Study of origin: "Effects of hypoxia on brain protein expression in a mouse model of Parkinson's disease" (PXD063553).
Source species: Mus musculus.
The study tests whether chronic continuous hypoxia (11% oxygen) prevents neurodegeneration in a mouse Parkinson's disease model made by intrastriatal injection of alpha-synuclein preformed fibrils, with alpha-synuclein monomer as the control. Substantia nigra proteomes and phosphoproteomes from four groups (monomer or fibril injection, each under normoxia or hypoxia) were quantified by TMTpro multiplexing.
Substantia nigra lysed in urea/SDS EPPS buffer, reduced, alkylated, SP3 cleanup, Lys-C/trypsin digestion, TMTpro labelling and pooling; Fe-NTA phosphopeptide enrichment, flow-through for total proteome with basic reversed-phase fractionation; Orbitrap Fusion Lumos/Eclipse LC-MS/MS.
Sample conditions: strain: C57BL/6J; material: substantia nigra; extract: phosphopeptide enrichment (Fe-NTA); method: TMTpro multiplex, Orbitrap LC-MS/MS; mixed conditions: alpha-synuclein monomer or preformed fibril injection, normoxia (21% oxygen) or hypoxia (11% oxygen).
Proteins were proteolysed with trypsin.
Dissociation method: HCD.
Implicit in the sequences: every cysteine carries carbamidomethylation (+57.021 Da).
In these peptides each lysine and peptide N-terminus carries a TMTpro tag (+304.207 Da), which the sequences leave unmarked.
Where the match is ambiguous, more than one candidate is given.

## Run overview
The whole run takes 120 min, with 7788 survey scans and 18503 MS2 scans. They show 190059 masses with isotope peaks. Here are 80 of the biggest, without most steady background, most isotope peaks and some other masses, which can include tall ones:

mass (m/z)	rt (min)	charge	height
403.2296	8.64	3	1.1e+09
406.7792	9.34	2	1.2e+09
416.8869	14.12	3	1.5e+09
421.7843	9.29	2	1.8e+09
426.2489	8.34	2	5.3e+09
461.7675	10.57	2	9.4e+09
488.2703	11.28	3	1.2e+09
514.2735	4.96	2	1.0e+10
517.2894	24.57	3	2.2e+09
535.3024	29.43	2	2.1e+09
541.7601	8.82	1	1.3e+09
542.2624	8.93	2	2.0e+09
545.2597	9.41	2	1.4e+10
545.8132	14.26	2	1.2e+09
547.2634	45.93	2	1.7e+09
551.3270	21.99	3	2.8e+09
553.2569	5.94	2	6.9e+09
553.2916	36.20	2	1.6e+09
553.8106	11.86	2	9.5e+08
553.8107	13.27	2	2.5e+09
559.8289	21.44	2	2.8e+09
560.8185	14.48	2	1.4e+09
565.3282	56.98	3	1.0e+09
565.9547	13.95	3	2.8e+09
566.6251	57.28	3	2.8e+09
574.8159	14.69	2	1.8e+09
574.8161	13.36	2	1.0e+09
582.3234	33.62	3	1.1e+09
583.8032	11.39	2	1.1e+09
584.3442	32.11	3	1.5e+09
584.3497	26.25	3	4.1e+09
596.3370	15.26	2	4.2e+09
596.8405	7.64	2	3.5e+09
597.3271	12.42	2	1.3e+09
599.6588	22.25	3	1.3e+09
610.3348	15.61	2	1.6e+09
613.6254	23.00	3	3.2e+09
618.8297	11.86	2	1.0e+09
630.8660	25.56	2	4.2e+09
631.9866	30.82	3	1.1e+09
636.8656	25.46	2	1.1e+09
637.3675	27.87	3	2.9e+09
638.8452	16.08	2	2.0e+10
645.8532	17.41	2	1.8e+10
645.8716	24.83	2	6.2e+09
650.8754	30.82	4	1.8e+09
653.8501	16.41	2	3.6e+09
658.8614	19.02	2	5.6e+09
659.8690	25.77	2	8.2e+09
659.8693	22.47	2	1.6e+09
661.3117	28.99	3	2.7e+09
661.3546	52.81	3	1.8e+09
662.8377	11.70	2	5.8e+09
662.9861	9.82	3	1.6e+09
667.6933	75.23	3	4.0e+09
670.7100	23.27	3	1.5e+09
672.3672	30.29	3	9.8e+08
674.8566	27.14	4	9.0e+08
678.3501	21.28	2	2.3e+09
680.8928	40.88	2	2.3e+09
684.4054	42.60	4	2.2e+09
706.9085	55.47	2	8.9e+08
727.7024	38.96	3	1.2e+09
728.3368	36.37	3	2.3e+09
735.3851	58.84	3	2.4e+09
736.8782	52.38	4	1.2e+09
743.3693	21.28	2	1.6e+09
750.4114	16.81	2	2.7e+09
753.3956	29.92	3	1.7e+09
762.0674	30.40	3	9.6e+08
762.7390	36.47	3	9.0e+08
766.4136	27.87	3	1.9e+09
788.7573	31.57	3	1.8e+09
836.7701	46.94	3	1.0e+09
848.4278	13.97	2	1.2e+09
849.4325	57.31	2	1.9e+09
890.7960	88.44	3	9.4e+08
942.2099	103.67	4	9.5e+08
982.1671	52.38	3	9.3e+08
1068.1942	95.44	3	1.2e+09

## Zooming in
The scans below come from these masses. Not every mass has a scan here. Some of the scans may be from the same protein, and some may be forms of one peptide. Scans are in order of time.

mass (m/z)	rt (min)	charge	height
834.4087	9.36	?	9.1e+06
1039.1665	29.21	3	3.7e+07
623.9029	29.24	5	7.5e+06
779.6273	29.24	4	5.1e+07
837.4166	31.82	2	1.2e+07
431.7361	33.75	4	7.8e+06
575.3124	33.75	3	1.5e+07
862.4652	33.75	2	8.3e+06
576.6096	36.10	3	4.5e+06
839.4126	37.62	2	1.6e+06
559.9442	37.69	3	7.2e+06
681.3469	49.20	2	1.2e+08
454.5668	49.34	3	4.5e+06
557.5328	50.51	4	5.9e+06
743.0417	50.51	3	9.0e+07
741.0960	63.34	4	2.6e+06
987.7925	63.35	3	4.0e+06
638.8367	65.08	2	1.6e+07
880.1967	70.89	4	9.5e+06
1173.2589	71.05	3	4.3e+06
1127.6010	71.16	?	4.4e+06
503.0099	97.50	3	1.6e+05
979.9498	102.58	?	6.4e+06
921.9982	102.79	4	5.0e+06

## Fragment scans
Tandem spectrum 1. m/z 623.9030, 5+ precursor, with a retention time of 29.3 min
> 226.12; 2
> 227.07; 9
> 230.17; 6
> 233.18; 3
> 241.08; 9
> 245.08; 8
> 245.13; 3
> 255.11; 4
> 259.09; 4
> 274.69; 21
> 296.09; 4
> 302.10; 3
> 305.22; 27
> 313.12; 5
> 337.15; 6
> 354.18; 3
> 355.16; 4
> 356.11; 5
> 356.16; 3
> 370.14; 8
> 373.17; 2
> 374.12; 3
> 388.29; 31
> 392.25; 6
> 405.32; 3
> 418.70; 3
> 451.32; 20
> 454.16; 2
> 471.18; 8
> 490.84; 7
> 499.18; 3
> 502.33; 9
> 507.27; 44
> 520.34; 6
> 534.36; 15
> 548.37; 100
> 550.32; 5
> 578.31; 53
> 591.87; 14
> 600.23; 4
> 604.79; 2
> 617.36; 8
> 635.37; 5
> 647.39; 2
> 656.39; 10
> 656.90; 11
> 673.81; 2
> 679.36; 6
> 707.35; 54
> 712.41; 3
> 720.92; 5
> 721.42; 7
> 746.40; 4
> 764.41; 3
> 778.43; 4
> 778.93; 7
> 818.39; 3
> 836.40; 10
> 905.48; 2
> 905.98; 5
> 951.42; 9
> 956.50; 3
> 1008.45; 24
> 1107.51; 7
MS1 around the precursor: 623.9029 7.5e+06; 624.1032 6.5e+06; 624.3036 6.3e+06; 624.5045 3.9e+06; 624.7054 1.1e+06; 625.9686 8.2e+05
Shortlist:
  SDAEEDGVTGS[Phospho]QDEEDSKPK (very high, 98%)
Source protein: Calnexin (Canx, P35564)
Interpreted peaks: 227.07 (internal ED-18), 241.08 (internal EE-18), 245.08 (internal ED), 259.09 (internal EE), 274.69 (y2^2), 302.10 (internal EDG), 305.22 (intact tag), 356.11 (internal EED-18), 373.17 (internal DGVT), 374.12 (internal EED), 392.25 (b1), 451.32 (y1), 490.84 (y3^2), 502.33 (internal SK-18), 507.27 (b2), 520.34 (internal SK), 534.36 (y4^2), 548.37 (y2), 550.32 (a3), 578.31 (b3), 591.87 (y5^2), 617.36 (internal DSK-18), 635.37 (internal DSK), 647.39 (y6-18^2), 656.39 (y6^2), 656.90 (y6^2 13C), 679.36 (a4), 707.35 (b4), 720.92 (y7^2), 721.42 (y7^2 13C), 764.41 (internal EDSK), 778.43 (y8^2), 778.93 (y8^2 13C), 818.39 (b5-18), 836.40 (b5), 905.48 (y11-98^2), 905.98 (y11-98^2 13C), 951.42 (b6), 1008.45 (b7), 1107.51 (b8)

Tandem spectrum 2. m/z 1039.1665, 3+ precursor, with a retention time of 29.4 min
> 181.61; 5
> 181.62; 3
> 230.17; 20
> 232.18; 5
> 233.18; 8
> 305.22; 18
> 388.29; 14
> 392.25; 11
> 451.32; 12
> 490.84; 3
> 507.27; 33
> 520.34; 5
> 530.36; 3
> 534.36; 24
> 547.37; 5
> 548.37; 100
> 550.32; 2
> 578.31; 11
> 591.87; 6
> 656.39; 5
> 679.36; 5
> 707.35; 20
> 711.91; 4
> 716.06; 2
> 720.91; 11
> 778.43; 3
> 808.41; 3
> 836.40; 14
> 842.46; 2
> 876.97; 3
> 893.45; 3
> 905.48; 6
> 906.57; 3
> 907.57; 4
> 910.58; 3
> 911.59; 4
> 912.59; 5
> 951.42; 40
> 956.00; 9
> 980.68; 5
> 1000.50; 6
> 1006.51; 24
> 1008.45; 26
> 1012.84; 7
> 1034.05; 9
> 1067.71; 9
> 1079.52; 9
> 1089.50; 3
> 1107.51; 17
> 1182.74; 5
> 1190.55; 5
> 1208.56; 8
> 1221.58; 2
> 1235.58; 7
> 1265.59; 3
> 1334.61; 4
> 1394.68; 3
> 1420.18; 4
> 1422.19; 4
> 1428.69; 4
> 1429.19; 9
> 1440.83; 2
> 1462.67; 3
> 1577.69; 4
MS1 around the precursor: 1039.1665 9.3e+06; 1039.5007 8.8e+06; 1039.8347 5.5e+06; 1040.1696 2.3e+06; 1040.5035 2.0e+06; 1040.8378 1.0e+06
The same neutral mass as scan 1, at another charge and at about the same time. Shared peaks include that scan's y1, y2, y3^2, y4^2, y5^2, y6^2, y7^2 and y8^2.
Shortlist:
  SDAEEDGVTGS[Phospho]QDEEDSKPK (very high, 99%)
Source protein: Calnexin (Canx, P35564)
Interpreted peaks: 305.22 (intact tag), 392.25 (b1), 451.32 (y1), 490.84 (y3^2), 507.27 (b2), 520.34 (internal SK), 530.36 (y2-18), 534.36 (y4^2), 548.37 (y2), 550.32 (a3), 578.31 (b3), 591.87 (y5^2), 656.39 (y6^2), 679.36 (a4), 707.35 (b4), 711.91 (y7-18^2), 720.91 (y7^2), 778.43 (y8^2), 808.41 (a5), 836.40 (b5), 842.46 (y9^2), 876.97 (y10-98^2), 905.48 (y11-98^2), 951.42 (b6), 956.00 (y12-98^2), 980.68 (y3), 1006.51 (prec-98^3), 1008.45 (b7), 1034.05 (y14-98^2), 1067.71 (y4), 1079.52 (a8), 1089.50 (b8-18), 1107.51 (b8), 1182.74 (y5), 1190.55 (b9-18), 1208.56 (b9), 1235.58 (b18-98^2), 1265.59 (b10), 1334.61 (b11-98), 1440.83 (y7), 1462.67 (b12-98), 1577.69 (b13-98)

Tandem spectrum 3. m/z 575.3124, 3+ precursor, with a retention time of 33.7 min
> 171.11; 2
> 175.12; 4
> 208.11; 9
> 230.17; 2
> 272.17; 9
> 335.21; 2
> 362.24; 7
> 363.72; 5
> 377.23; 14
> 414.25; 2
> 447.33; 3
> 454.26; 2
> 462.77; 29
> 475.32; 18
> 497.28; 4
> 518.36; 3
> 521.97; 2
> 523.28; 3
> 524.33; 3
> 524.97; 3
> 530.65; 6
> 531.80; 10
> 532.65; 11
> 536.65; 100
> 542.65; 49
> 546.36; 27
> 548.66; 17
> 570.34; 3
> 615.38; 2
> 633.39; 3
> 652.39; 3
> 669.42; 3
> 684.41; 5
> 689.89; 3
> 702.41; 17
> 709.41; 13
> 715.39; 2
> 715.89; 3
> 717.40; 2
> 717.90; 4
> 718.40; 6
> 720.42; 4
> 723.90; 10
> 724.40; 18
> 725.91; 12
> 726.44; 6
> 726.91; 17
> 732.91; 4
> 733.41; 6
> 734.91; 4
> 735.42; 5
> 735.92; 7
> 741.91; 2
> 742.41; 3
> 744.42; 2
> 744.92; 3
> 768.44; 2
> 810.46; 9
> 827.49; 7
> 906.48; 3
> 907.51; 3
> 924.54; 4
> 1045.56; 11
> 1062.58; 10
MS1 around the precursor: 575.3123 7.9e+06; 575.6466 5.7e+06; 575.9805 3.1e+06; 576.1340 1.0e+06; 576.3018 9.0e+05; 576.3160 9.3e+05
Shortlist:
  GLASS[Phospho]PTGGALRPR (very high, 99%)
Source protein: Proline-rich transmembrane protein 3 (Prrt3, Q6PE13)
Interpreted peaks: 175.12 (y1), 272.17 (y2), 335.21 (y6^2), 362.24 (b1), 363.72 (y7^2), 414.25 (y8^2), 447.33 (a2), 454.26 (y9-17^2), 462.77 (y9^2), 475.32 (b2), 497.28 (y10-98^2), 518.36 (a3), 524.33 (y4-17), 542.65 (prec-98^3), 546.36 (b3), 615.38 (b4-18), 633.39 (b4), 652.39 (y6-17), 669.42 (y6), 702.41 (b5-98), 709.41 (y7-17), 726.44 (y7), 810.46 (y8-17), 827.49 (y8), 907.51 (y9-17), 924.54 (y9)

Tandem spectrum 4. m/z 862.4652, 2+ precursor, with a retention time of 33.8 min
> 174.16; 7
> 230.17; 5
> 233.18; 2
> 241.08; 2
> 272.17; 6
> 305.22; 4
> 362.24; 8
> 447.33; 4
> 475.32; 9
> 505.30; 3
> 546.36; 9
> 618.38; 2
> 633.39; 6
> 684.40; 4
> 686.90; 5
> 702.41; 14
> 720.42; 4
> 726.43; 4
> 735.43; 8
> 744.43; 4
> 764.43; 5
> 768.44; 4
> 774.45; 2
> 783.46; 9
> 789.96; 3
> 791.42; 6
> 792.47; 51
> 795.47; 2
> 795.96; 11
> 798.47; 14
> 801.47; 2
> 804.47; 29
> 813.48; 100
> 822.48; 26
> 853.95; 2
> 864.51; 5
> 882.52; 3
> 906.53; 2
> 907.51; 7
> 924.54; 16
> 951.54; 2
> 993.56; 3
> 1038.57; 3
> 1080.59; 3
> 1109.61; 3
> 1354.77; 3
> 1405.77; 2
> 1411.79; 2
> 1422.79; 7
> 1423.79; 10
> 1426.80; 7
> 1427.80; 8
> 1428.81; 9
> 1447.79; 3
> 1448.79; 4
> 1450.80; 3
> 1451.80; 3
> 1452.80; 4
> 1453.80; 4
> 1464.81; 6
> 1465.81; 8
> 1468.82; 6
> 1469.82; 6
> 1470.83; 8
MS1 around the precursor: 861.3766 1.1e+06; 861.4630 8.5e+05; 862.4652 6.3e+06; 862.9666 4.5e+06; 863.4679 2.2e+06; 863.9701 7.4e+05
Same neutral mass as scan 3, in a different charge state and at about the same time. Recurring here: scan 3's b1, b2, b3, b4, y2 and y9.
Shortlist:
  GLASS[Phospho]PTGGALRPR (very high, 98%)
Source protein: Proline-rich transmembrane protein 3 (Prrt3, Q6PE13)
Interpreted peaks: 272.17 (y2), 305.22 (intact tag), 362.24 (b1), 447.33 (a2), 475.32 (b2), 546.36 (b3), 633.39 (b4), 702.41 (b5-98), 813.48 (prec-98^2), 853.95 (prec-17^2), 906.53 (y9-18), 907.51 (y9-17), 924.54 (y9), 993.56 (y10-98), 1080.59 (y11-98)

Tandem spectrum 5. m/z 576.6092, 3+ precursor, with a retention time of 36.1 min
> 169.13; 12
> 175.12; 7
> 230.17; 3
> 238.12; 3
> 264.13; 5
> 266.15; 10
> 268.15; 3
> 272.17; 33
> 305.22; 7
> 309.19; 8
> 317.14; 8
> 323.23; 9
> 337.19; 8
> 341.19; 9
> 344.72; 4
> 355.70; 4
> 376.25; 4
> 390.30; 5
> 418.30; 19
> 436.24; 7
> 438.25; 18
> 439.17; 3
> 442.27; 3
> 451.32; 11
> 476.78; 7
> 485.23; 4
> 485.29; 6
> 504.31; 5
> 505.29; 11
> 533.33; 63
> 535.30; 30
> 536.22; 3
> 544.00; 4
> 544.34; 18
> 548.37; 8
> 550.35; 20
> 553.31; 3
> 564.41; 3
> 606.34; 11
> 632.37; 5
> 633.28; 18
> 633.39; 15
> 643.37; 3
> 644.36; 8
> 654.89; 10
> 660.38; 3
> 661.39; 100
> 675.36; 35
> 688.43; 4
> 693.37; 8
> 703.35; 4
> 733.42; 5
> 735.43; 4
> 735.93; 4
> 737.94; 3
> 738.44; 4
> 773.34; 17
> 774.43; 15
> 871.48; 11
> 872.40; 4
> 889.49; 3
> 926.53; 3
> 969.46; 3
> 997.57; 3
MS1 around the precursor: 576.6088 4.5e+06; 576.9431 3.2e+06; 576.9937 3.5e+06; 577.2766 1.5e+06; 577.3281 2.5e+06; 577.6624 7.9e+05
Shortlist:
  LDQPVS[Phospho]APPS[Phospho]PR (very high, 99%)
Source protein: Coiled-coil domain-containing protein 6 (Ccdc6, D3YZP9)
Interpreted peaks: 175.12 (y1), 266.15 (internal APP), 268.15 (y5-98^2), 272.17 (y2), 305.22 (intact tag), 317.14 (y5^2), 341.19 (y3-98), 390.30 (a1), 418.30 (b1), 438.25 (y4-98), 439.17 (y3), 485.23 (y9-98^2), 533.33 (b2), 535.30 (y5-98), 536.22 (y4), 606.34 (y6-98), 633.28 (y5), 633.39 (a3), 643.37 (b3-18), 644.36 (b3-17), 661.39 (b3), 773.34 (y7-98), 872.40 (y8-98), 926.53 (b6-98), 969.46 (y9-98), 997.57 (b7-98)

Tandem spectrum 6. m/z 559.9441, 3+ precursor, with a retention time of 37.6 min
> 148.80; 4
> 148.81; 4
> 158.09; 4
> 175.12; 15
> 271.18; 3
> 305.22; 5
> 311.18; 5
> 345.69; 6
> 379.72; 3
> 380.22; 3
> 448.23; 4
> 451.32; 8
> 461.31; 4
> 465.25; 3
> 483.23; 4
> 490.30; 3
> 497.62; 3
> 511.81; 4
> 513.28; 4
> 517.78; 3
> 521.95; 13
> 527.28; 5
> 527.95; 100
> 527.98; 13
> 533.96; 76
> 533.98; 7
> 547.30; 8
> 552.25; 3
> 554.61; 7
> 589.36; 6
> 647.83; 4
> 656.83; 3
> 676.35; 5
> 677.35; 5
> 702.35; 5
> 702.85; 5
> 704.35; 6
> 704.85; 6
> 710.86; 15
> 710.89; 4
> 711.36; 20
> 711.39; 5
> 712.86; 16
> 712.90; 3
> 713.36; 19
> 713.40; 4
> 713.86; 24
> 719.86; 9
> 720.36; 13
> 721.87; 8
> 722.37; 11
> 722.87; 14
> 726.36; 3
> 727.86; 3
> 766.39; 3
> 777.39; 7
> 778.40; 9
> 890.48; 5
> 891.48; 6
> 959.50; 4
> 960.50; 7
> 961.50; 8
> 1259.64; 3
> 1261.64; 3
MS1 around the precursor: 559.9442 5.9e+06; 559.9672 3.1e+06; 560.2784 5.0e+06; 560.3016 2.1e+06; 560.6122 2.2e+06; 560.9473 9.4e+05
Shortlist:
  CRS[Phospho]LTEVCLR (high, 90%)
Source protein: Proline-rich transmembrane protein 3 (Prrt3, Q6PE13)
Interpreted peaks: 158.09 (y1-17), 175.12 (y1), 271.18 (y2-17), 305.22 (intact tag), 311.18 (b2^2), 345.69 (b3-98^2), 448.23 (y3), 465.25 (b1), 527.28 (prec-98^3), 547.30 (y4), 676.35 (y5), 777.39 (y6), 890.48 (y7), 959.50 (y8-98)

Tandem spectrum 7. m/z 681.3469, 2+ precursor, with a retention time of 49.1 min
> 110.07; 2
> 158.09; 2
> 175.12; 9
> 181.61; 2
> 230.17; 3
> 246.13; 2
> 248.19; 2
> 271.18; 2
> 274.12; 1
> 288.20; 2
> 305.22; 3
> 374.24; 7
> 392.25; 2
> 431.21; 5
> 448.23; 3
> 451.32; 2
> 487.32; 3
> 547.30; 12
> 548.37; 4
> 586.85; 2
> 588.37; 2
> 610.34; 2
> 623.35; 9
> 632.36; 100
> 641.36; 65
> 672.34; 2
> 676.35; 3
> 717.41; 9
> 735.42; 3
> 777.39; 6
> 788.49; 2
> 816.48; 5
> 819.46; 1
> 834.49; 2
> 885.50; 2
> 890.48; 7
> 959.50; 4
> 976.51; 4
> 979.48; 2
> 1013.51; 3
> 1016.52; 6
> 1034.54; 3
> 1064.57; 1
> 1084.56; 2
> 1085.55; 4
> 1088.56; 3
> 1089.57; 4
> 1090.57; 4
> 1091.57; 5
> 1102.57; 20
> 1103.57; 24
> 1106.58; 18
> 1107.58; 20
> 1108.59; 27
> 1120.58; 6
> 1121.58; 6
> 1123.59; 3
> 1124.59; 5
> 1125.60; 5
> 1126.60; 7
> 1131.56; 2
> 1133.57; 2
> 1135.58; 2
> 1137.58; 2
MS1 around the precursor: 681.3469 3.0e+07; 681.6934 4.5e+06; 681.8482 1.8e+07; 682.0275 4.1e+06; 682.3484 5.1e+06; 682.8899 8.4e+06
Relative to scan 6, this peptide measures about 316.13 Da lighter. Recurring here: that scan's y1, y3, y4, y5, y6 and y7.
Shortlist:
  S[Phospho]LTEVCLR (very high, 99%)
Source protein: Proline-rich transmembrane protein 3 (Prrt3, Q6PE13)
Interpreted peaks: 158.09 (y1-17), 175.12 (y1), 271.18 (y2-17), 288.20 (y2), 305.22 (intact tag), 431.21 (y3-17), 448.23 (y3), 487.32 (b2-98), 547.30 (y4), 588.37 (b3-98), 632.36 (prec-98^2), 672.34 (prec-18^2), 676.35 (y5), 717.41 (b4-98), 777.39 (y6), 816.48 (b5-98), 890.48 (y7), 976.51 (b6-98)

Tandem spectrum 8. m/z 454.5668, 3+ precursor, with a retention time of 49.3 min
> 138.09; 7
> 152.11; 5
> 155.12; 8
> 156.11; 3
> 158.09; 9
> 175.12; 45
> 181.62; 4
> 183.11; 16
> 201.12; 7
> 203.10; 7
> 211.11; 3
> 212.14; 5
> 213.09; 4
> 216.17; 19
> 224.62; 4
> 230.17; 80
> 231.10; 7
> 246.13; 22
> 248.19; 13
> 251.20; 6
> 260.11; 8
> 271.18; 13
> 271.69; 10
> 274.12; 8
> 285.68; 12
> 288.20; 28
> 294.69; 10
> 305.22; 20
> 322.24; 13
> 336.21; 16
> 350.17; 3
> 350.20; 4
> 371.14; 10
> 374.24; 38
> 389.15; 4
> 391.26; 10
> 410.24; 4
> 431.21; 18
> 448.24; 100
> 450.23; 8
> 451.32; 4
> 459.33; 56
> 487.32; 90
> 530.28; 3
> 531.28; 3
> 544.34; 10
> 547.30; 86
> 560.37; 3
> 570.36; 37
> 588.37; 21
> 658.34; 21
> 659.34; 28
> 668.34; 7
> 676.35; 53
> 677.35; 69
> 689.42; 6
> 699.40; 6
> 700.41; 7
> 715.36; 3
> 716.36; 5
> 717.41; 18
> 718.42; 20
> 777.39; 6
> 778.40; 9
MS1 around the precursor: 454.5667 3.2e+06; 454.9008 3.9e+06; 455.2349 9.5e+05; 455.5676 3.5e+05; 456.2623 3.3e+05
Same neutral mass as scan 7, at another charge and at about the same time. Shared peaks include scan 7's y1, y2, y3, y4, y5 and y6.
Shortlist:
  S[Phospho]LTEVCLR (very high, 99%)
Source protein: Proline-rich transmembrane protein 3 (Prrt3, Q6PE13)
Interpreted peaks: 158.09 (y1-17), 175.12 (y1), 203.10 (internal TE-28), 213.09 (internal TE-18), 224.62 (y3^2), 231.10 (internal TE), 246.13 (internal CL-28), 260.11 (internal VC), 271.18 (y2-17), 274.12 (internal CL), 288.20 (y2), 305.22 (intact tag), 371.14 (internal EVC-18), 389.15 (internal EVC), 431.21 (y3-17), 448.24 (y3), 487.32 (b2-98), 530.28 (y4-17), 547.30 (y4), 588.37 (b3-98), 658.34 (y5-18), 668.34 (b3-18), 676.35 (y5), 717.41 (b4-98), 777.39 (y6)

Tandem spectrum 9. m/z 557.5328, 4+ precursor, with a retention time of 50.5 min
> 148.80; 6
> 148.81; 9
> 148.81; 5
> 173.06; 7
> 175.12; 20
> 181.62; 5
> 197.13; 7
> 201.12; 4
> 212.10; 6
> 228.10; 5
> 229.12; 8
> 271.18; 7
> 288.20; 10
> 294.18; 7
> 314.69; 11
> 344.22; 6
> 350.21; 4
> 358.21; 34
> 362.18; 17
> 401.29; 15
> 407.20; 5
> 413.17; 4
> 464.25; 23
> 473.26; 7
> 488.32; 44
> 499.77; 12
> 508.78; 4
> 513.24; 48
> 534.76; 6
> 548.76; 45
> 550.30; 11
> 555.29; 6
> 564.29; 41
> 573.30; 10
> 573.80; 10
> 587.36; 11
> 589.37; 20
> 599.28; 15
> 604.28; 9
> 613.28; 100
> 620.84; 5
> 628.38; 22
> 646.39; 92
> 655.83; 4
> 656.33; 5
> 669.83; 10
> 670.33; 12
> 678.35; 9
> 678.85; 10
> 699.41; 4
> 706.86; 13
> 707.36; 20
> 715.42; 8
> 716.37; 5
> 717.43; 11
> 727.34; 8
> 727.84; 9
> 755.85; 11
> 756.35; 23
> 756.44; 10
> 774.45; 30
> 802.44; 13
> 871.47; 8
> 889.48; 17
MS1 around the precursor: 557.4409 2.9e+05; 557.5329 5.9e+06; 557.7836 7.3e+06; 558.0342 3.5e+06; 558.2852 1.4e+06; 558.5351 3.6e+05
Shortlist:
  RGS[Phospho]QPDAELDGAGTSLLR (very high, 99%)
Source protein: Proline-rich transmembrane protein 3 (Prrt3, Q6PE13)
Interpreted peaks: 173.06 (internal DG), 175.12 (y1), 201.12 (internal SL), 229.12 (internal LD), 271.18 (y2-17), 288.20 (y2), 294.18 (b3-98^2), 314.69 (y6-18^2), 350.21 (y7-18^2), 358.21 (b4-98^2), 401.29 (y3), 407.20 (b4^2), 413.17 (internal PDAE), 464.25 (b6-98^2), 488.32 (y4), 499.77 (b7-98^2), 513.24 (b6^2), 548.76 (b7^2), 564.29 (b8-98^2), 587.36 (b3-98), 589.37 (y5), 604.28 (b8-18^2), 613.28 (b8^2), 620.84 (b9-98^2), 628.38 (y6-18), 646.39 (y6), 669.83 (b9^2), 670.33 (b9^2 13C), 678.35 (b10-98^2), 678.85 (b10-98^2 13C), 699.41 (y7-18), 706.86 (b11-98^2), 707.36 (b11-98^2 13C), 715.42 (b4-98), 717.43 (y7), 727.34 (b10^2), 727.84 (b10^2 13C), 755.85 (b11^2), 756.44 (y8-18), 774.45 (y8), 871.47 (y9-18), 889.48 (y9)

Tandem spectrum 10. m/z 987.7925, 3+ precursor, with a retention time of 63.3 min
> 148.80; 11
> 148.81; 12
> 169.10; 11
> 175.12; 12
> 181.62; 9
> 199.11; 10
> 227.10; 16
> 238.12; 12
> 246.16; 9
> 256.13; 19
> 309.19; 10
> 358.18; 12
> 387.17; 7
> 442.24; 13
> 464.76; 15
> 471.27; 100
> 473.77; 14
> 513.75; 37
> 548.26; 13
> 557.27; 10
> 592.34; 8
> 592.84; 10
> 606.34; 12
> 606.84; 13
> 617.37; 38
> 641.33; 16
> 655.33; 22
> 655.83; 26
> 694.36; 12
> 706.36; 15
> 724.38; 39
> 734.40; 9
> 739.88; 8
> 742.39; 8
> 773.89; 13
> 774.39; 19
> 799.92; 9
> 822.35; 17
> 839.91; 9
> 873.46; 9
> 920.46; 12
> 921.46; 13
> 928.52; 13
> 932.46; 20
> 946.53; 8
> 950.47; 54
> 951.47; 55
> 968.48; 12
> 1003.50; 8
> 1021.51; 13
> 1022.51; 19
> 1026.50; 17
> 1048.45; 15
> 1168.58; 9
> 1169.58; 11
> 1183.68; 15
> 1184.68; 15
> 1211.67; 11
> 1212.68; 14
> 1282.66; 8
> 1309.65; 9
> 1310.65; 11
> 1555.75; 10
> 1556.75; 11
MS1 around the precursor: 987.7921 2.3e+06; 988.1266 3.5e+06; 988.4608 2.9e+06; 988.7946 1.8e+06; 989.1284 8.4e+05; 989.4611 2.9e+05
Shortlist:
  SRS[Phospho]PVDSPVPASMFAPEPSS[Phospho]PGAAR (moderate, 70%)
  S[Phospho]RSPVDSPVPASMFAPEPSS[Phospho]PGAAR (very low, 15%)
  SRS[Phospho]PVDSPVPASMFAPEPS[Phospho]SPGAAR (very low, 5%)
Source protein: GTP-binding protein 1 (Gtpbp1, O08582)
Interpreted peaks (first sequence): 169.10 (internal PA), 175.12 (y1), 199.11 (internal PE-28), 227.10 (internal PE), 238.12 (internal PAS-18), 246.16 (y2), 256.13 (internal PAS), 309.19 (b3-98^2), 358.18 (b3^2), 387.17 (internal PASM), 464.76 (b6-98^2), 471.27 (y5), 513.75 (b6^2), 548.26 (b7-18^2), 557.27 (b7^2), 606.34 (b9-98^2), 606.84 (b9-98^2 13C), 617.37 (b3-98), 655.33 (b9^2), 655.83 (b9^2 13C), 724.38 (y8-98), 773.89 (b12-18^2), 774.39 (b12-18^2 13C), 822.35 (y8), 928.52 (b6-98), 950.47 (y10-98), 951.47 (y10-98 13C), 1021.51 (y11-98), 1026.50 (b6), 1048.45 (y10), 1168.58 (y12-98), 1169.58 (y12-98 13C), 1211.67 (b9-98), 1212.68 (b9-98 13C), 1309.65 (b9), 1310.65 (b9 13C)

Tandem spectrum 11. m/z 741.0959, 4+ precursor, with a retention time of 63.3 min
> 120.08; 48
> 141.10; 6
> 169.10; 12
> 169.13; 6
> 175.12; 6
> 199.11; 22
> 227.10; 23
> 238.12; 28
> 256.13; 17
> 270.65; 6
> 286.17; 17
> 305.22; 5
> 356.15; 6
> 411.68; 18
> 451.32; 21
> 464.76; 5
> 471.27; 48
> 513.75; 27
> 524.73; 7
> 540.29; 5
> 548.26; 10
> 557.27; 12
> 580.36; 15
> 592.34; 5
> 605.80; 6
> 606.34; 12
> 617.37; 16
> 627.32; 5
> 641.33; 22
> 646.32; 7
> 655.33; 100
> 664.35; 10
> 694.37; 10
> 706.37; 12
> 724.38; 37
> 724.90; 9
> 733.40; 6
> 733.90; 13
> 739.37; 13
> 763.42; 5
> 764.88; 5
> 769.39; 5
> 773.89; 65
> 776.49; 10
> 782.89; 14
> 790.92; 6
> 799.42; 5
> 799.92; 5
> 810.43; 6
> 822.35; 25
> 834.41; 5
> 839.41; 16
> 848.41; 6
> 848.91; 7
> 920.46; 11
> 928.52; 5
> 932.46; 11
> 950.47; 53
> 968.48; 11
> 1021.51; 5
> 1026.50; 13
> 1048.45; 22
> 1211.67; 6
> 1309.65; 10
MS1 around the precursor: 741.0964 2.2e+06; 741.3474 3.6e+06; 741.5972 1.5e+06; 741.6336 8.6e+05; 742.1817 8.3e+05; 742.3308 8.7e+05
Shortlist:
  SRS[Phospho]PVDSPVPASMFAPEPSS[Phospho]PGAAR (high, 90%)
  S[Phospho]RSPVDSPVPASMFAPEPSS[Phospho]PGAAR (very low, 10%)
Source protein: GTP-binding protein 1 (Gtpbp1, O08582)
Interpreted peaks (first sequence): 120.08 (immonium F), 141.10 (internal PA-28), 169.10 (internal PA), 175.12 (y1), 199.11 (internal PE-28), 227.10 (internal PE), 238.12 (internal PAS-18), 256.13 (internal PAS), 270.65 (y6-98^2), 305.22 (intact tag), 411.68 (y8^2), 464.76 (b6-98^2), 471.27 (y5), 513.75 (b6^2), 524.73 (y10^2), 540.29 (y6-98), 548.26 (b7-18^2), 557.27 (b7^2), 605.80 (b8^2), 606.34 (b9-98^2), 617.37 (b3-98), 627.32 (y7-98), 646.32 (b9-18^2), 655.33 (b9^2), 724.38 (y8-98), 733.90 (b12-98^2), 739.37 (b11^2), 773.89 (b12-18^2), 782.89 (b12^2), 799.42 (b13-98^2), 799.92 (b13-98^2 13C), 822.35 (y8), 839.41 (b13-18^2), 848.41 (b13^2), 848.91 (b13^2 13C), 928.52 (b6-98), 950.47 (y10-98), 1021.51 (y11-98), 1026.50 (b6), 1048.45 (y10), 1211.67 (b9-98), 1309.65 (b9)

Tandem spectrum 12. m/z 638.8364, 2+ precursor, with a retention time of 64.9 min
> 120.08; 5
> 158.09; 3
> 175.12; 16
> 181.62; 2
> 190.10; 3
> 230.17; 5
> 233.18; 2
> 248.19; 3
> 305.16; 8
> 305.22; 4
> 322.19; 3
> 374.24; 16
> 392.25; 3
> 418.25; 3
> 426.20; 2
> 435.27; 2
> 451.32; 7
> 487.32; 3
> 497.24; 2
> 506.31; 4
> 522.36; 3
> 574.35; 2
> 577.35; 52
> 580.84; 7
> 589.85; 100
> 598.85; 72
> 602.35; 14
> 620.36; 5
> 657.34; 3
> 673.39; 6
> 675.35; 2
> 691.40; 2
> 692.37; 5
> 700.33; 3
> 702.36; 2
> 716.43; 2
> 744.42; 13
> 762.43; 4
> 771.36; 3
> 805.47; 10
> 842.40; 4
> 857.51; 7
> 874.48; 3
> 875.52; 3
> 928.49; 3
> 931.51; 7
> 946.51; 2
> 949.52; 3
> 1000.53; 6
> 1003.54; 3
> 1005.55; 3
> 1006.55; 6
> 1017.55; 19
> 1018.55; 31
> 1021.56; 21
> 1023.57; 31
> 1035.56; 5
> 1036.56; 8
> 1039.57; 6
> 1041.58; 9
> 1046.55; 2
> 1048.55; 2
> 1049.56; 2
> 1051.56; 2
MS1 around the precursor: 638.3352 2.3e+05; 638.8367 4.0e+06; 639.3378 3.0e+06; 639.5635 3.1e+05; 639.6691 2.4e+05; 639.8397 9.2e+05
Shortlist:
  S[Phospho]IDAALFR (very high, 99%)
Source protein: Proline-rich transmembrane protein 3 (Prrt3, Q6PE13)
Interpreted peaks: 120.08 (immonium F), 158.09 (y1-17), 175.12 (y1), 305.16 (y2-17), 305.22 (intact tag), 322.19 (y2), 418.25 (y3-17), 435.27 (y3), 487.32 (b2-98), 506.31 (y4), 577.35 (y5), 589.85 (prec-98^2), 602.35 (b3-98), 673.39 (b4-98), 675.35 (y6-17), 692.37 (y6), 700.33 (b3), 744.42 (b5-98), 771.36 (b4), 842.40 (b5), 857.51 (b6-98)

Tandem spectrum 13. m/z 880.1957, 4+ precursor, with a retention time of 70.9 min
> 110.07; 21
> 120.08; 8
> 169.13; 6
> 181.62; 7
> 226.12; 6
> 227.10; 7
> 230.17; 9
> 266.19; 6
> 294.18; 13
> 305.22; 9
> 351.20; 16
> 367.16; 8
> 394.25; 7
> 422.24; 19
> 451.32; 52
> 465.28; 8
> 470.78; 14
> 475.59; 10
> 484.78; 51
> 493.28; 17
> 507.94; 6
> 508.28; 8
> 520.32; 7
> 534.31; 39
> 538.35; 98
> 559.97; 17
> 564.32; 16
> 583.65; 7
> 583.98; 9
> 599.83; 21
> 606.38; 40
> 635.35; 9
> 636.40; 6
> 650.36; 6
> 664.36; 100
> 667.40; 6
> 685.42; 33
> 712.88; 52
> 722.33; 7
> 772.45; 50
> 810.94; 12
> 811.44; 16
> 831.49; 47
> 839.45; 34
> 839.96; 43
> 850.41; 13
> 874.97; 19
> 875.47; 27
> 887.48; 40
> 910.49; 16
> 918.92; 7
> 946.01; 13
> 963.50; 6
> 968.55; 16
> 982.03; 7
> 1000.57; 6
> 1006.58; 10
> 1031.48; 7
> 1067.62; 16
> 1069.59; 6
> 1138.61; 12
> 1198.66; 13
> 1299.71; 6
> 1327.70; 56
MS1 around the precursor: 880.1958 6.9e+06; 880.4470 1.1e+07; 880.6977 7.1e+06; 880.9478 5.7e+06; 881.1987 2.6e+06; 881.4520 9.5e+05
Shortlist:
  TSLPQHVMEPPVGAAAAGTSGSS[Phospho]LDSFSK (low, 60%)
  TSLPQHVMEPPVGAAAAGTS[Phospho]GSSLDSFSK (very low, 20%)
  TSLPQHVMEPPVGAAAAGTSGS[Phospho]SLDSFSK (very low, 10%)
  TSLPQHVMEPPVGAAAAGT[Phospho]SGSSLDSFSK (very low, 10%)
Source protein: Proline-rich transmembrane protein 3 (Prrt3, Q6PE13)
Interpreted peaks (first sequence): 110.07 (immonium H), 120.08 (immonium F), 226.12 (internal PQ), 227.10 (internal EP), 294.18 (internal PPV), 305.22 (intact tag), 351.20 (internal PPVG), 422.24 (internal PPVGA), 451.32 (y1), 484.78 (b6^2), 493.28 (internal PPVGAA), 534.31 (b7^2), 538.35 (y2), 599.83 (b8^2), 606.38 (b3), 664.36 (b9^2), 685.42 (y3), 712.88 (b10^2), 722.33 (internal PQHVME), 772.45 (y4), 810.94 (b12^2), 811.44 (b12^2 13C), 831.49 (b5), 839.45 (b13^2), 839.96 (b13^2 13C), 874.97 (b14^2), 875.47 (b14^2 13C), 887.48 (y5), 910.49 (b15^2), 946.01 (b16^2), 968.55 (b6), 1000.57 (y6), 1067.62 (b7), 1069.59 (y7-98), 1198.66 (b8), 1299.71 (a9), 1327.70 (b9)

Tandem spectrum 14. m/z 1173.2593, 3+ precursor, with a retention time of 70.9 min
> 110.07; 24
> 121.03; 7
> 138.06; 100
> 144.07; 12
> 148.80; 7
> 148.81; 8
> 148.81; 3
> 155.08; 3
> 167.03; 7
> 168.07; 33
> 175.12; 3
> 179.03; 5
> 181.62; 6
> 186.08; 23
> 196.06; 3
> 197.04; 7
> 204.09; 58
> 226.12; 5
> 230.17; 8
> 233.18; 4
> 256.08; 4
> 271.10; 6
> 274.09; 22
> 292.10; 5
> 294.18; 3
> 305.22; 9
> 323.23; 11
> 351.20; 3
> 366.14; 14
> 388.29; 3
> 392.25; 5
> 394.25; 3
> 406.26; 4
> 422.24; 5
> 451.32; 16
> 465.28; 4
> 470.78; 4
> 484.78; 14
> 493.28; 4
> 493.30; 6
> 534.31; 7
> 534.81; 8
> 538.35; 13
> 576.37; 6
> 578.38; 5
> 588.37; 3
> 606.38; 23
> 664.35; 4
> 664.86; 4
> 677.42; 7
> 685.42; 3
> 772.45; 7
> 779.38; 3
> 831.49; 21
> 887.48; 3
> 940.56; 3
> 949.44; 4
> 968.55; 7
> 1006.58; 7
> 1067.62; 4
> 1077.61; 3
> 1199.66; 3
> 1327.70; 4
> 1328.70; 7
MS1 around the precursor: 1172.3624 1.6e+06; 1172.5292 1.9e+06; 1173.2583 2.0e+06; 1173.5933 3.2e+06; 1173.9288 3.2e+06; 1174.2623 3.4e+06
Shortlist:
  TSLPQHVMEPPVGAAAAGTS[Phospho]GSSLDSFSK (very low, 25%)
  TSLPQHVMEPPVGAAAAGTSGS[Phospho]SLDSFSK (very low, 25%)
  TSLPQHVMEPPVGAAAAGTSGSS[Phospho]LDSFSK (very low, 25%)
  TSLPQHVMEPPVGAAAAGT[Phospho]SGSSLDSFSK (very low, 10%)
Source protein: Proline-rich transmembrane protein 3 (Prrt3, Q6PE13)
Interpreted peaks (first sequence): 110.07 (immonium H), 294.18 (internal PPV), 305.22 (intact tag), 351.20 (internal PPVG), 406.26 (b1), 422.24 (internal PPVGA), 451.32 (y1), 484.78 (b6^2), 493.28 (internal PPVGAA), 493.30 (b2), 534.31 (b7^2), 534.81 (b7^2 13C), 538.35 (y2), 578.38 (a3), 588.37 (b3-18), 606.38 (b3), 664.35 (b9^2), 664.86 (b9^2 13C), 685.42 (y3), 772.45 (y4), 831.49 (b5), 887.48 (y5), 940.56 (a6), 949.44 (y17^2), 968.55 (b6), 1067.62 (b7), 1327.70 (b9)

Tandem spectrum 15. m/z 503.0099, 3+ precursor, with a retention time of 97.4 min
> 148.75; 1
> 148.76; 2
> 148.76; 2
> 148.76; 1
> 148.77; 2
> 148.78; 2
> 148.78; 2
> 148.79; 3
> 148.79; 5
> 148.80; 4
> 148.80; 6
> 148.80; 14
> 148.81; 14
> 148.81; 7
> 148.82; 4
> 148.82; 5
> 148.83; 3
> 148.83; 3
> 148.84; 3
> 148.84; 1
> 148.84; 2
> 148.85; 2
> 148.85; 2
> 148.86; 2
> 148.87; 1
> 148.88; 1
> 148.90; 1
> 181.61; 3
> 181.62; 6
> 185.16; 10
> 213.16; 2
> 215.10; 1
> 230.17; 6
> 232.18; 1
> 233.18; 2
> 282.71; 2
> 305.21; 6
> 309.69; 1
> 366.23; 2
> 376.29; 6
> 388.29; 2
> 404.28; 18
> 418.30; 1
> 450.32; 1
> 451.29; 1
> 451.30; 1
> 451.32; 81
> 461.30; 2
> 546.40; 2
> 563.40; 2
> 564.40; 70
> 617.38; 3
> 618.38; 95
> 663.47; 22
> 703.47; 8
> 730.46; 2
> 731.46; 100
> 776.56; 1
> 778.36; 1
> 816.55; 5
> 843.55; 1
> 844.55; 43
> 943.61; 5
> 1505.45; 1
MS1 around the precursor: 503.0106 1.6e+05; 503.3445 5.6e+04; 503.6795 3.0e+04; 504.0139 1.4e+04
Shortlist:
  VVDLLVIK (very high, 99%)
Source protein: NADH dehydrogenase [ubiquinone] 1 alpha subcomplex subunit 6 (Ndufa6, Q9CQZ5)
Interpreted peaks: 185.16 (internal LV-28), 213.16 (internal LV), 215.10 (internal VD), 282.71 (y2^2), 305.21 (intact tag), 376.29 (a1), 404.28 (b1), 451.32 (y1), 546.40 (y2-18), 564.40 (y2), 618.38 (b3), 663.47 (y3), 703.47 (a4), 731.46 (b4), 776.56 (y4), 816.55 (a5), 844.55 (b5), 943.61 (b6)

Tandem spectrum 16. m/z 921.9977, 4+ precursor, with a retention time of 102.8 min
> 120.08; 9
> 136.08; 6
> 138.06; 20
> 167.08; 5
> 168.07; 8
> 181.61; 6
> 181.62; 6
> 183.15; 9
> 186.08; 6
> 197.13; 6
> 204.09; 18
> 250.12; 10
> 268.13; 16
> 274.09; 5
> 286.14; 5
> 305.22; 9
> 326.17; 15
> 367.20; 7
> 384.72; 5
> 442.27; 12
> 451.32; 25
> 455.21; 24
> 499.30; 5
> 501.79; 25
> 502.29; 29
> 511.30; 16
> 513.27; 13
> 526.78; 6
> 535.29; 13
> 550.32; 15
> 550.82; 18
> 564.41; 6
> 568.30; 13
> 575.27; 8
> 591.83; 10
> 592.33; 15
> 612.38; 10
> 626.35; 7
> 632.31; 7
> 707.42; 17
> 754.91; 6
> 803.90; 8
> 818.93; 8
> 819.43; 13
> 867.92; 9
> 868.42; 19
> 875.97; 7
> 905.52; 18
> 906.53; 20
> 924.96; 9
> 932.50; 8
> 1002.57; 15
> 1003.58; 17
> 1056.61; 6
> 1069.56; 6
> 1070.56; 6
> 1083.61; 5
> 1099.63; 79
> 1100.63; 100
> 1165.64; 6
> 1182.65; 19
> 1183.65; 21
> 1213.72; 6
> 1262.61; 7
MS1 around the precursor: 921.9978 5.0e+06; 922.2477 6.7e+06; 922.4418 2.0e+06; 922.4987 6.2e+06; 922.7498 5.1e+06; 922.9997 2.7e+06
Shortlist:
  HGLS[Phospho]SVDSLPLDELPSTVQLLPPPTPVPAPAR (low, 50%)
  HGLSS[Phospho]VDSLPLDELPSTVQLLPPPTPVPAPAR (low, 40%)
Source protein: Proline-rich transmembrane protein 3 (Prrt3, Q6PE13)
Interpreted peaks (first sequence): 268.13 (internal PST-18), 286.14 (internal PST), 305.22 (intact tag), 326.17 (internal PLD), 384.72 (b5-98^2), 442.27 (b1), 455.21 (internal PLDE), 499.30 (b2), 501.79 (y10^2), 502.29 (y10^2 13C), 511.30 (y5), 513.27 (internal PSTVQ), 535.29 (b8-98^2), 550.32 (y11^2), 550.82 (y11^2 13C), 568.30 (internal PLDEL), 575.27 (b8-18^2), 591.83 (b9-98^2), 612.38 (b3), 626.35 (internal PSTVQL), 707.42 (y7), 818.93 (b13-98^2), 819.43 (b13-98^2 13C), 867.92 (b13^2), 868.42 (b13^2 13C), 905.52 (y9), 906.53 (y9 13C), 1002.57 (y10), 1003.58 (y10 13C), 1069.56 (b8-98), 1070.56 (b8-98 13C), 1099.63 (y11), 1100.63 (y11 13C), 1182.65 (b9-98), 1183.65 (b9-98 13C), 1262.61 (b9-18)

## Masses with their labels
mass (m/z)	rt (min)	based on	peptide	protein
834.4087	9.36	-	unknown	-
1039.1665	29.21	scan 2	SDAEEDGVTGS[Phospho]QDEEDSKPK	Canx
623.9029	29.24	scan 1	SDAEEDGVTGS[Phospho]QDEEDSKPK	Canx
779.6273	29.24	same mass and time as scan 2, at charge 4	SDAEEDGVTGS[Phospho]QDEEDSKPK	Canx
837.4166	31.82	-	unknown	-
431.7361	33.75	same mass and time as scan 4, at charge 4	GLASS[Phospho]PTGGALRPR	Prrt3
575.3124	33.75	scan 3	GLASS[Phospho]PTGGALRPR	Prrt3
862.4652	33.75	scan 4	GLASS[Phospho]PTGGALRPR	Prrt3
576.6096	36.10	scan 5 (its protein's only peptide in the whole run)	LDQPVS[Phospho]APPS[Phospho]PR	Ccdc6 (rests on one peptide)
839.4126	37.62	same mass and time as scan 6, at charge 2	CRS[Phospho]LTEVCLR	Prrt3
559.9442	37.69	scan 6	CRS[Phospho]LTEVCLR	Prrt3
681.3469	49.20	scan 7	S[Phospho]LTEVCLR	Prrt3
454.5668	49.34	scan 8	S[Phospho]LTEVCLR	Prrt3
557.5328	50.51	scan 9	RGS[Phospho]QPDAELDGAGTSLLR	Prrt3
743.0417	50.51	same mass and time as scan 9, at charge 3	RGS[Phospho]QPDAELDGAGTSLLR	Prrt3
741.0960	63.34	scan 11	SRS[Phospho]PVDSPVPASMFAPEPSS[Phospho]PGAAR (site uncertain)	Gtpbp1
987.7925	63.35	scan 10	SRS[Phospho]PVDSPVPASMFAPEPSS[Phospho]PGAAR (site uncertain)	Gtpbp1
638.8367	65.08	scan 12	S[Phospho]IDAALFR	Prrt3
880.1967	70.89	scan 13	TSLPQHVMEPPVGAAAAGTSGSS[Phospho]LDSFSK (site uncertain)	Prrt3
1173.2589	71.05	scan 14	TSLPQHVMEPPVGAAAAGTS[Phospho]GSSLDSFSK (site uncertain)	Prrt3
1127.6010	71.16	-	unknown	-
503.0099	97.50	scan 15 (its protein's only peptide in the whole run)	VVDLLVIK	Ndufa6 (rests on one peptide)
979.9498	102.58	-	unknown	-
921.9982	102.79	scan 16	HGLS[Phospho]SVDSLPLDELPSTVQLLPPPTPVPAPAR (site uncertain)	Prrt3

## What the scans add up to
- Scans 3, 4, 6, 7, 8, 9, 12, 13, 14 and 16: 7 peptides of Proline-rich transmembrane protein 3 (Prrt3, Q6PE13). These scans cover residues 806-813, 829-860, 863-901 and 913-944 of its 971 residues.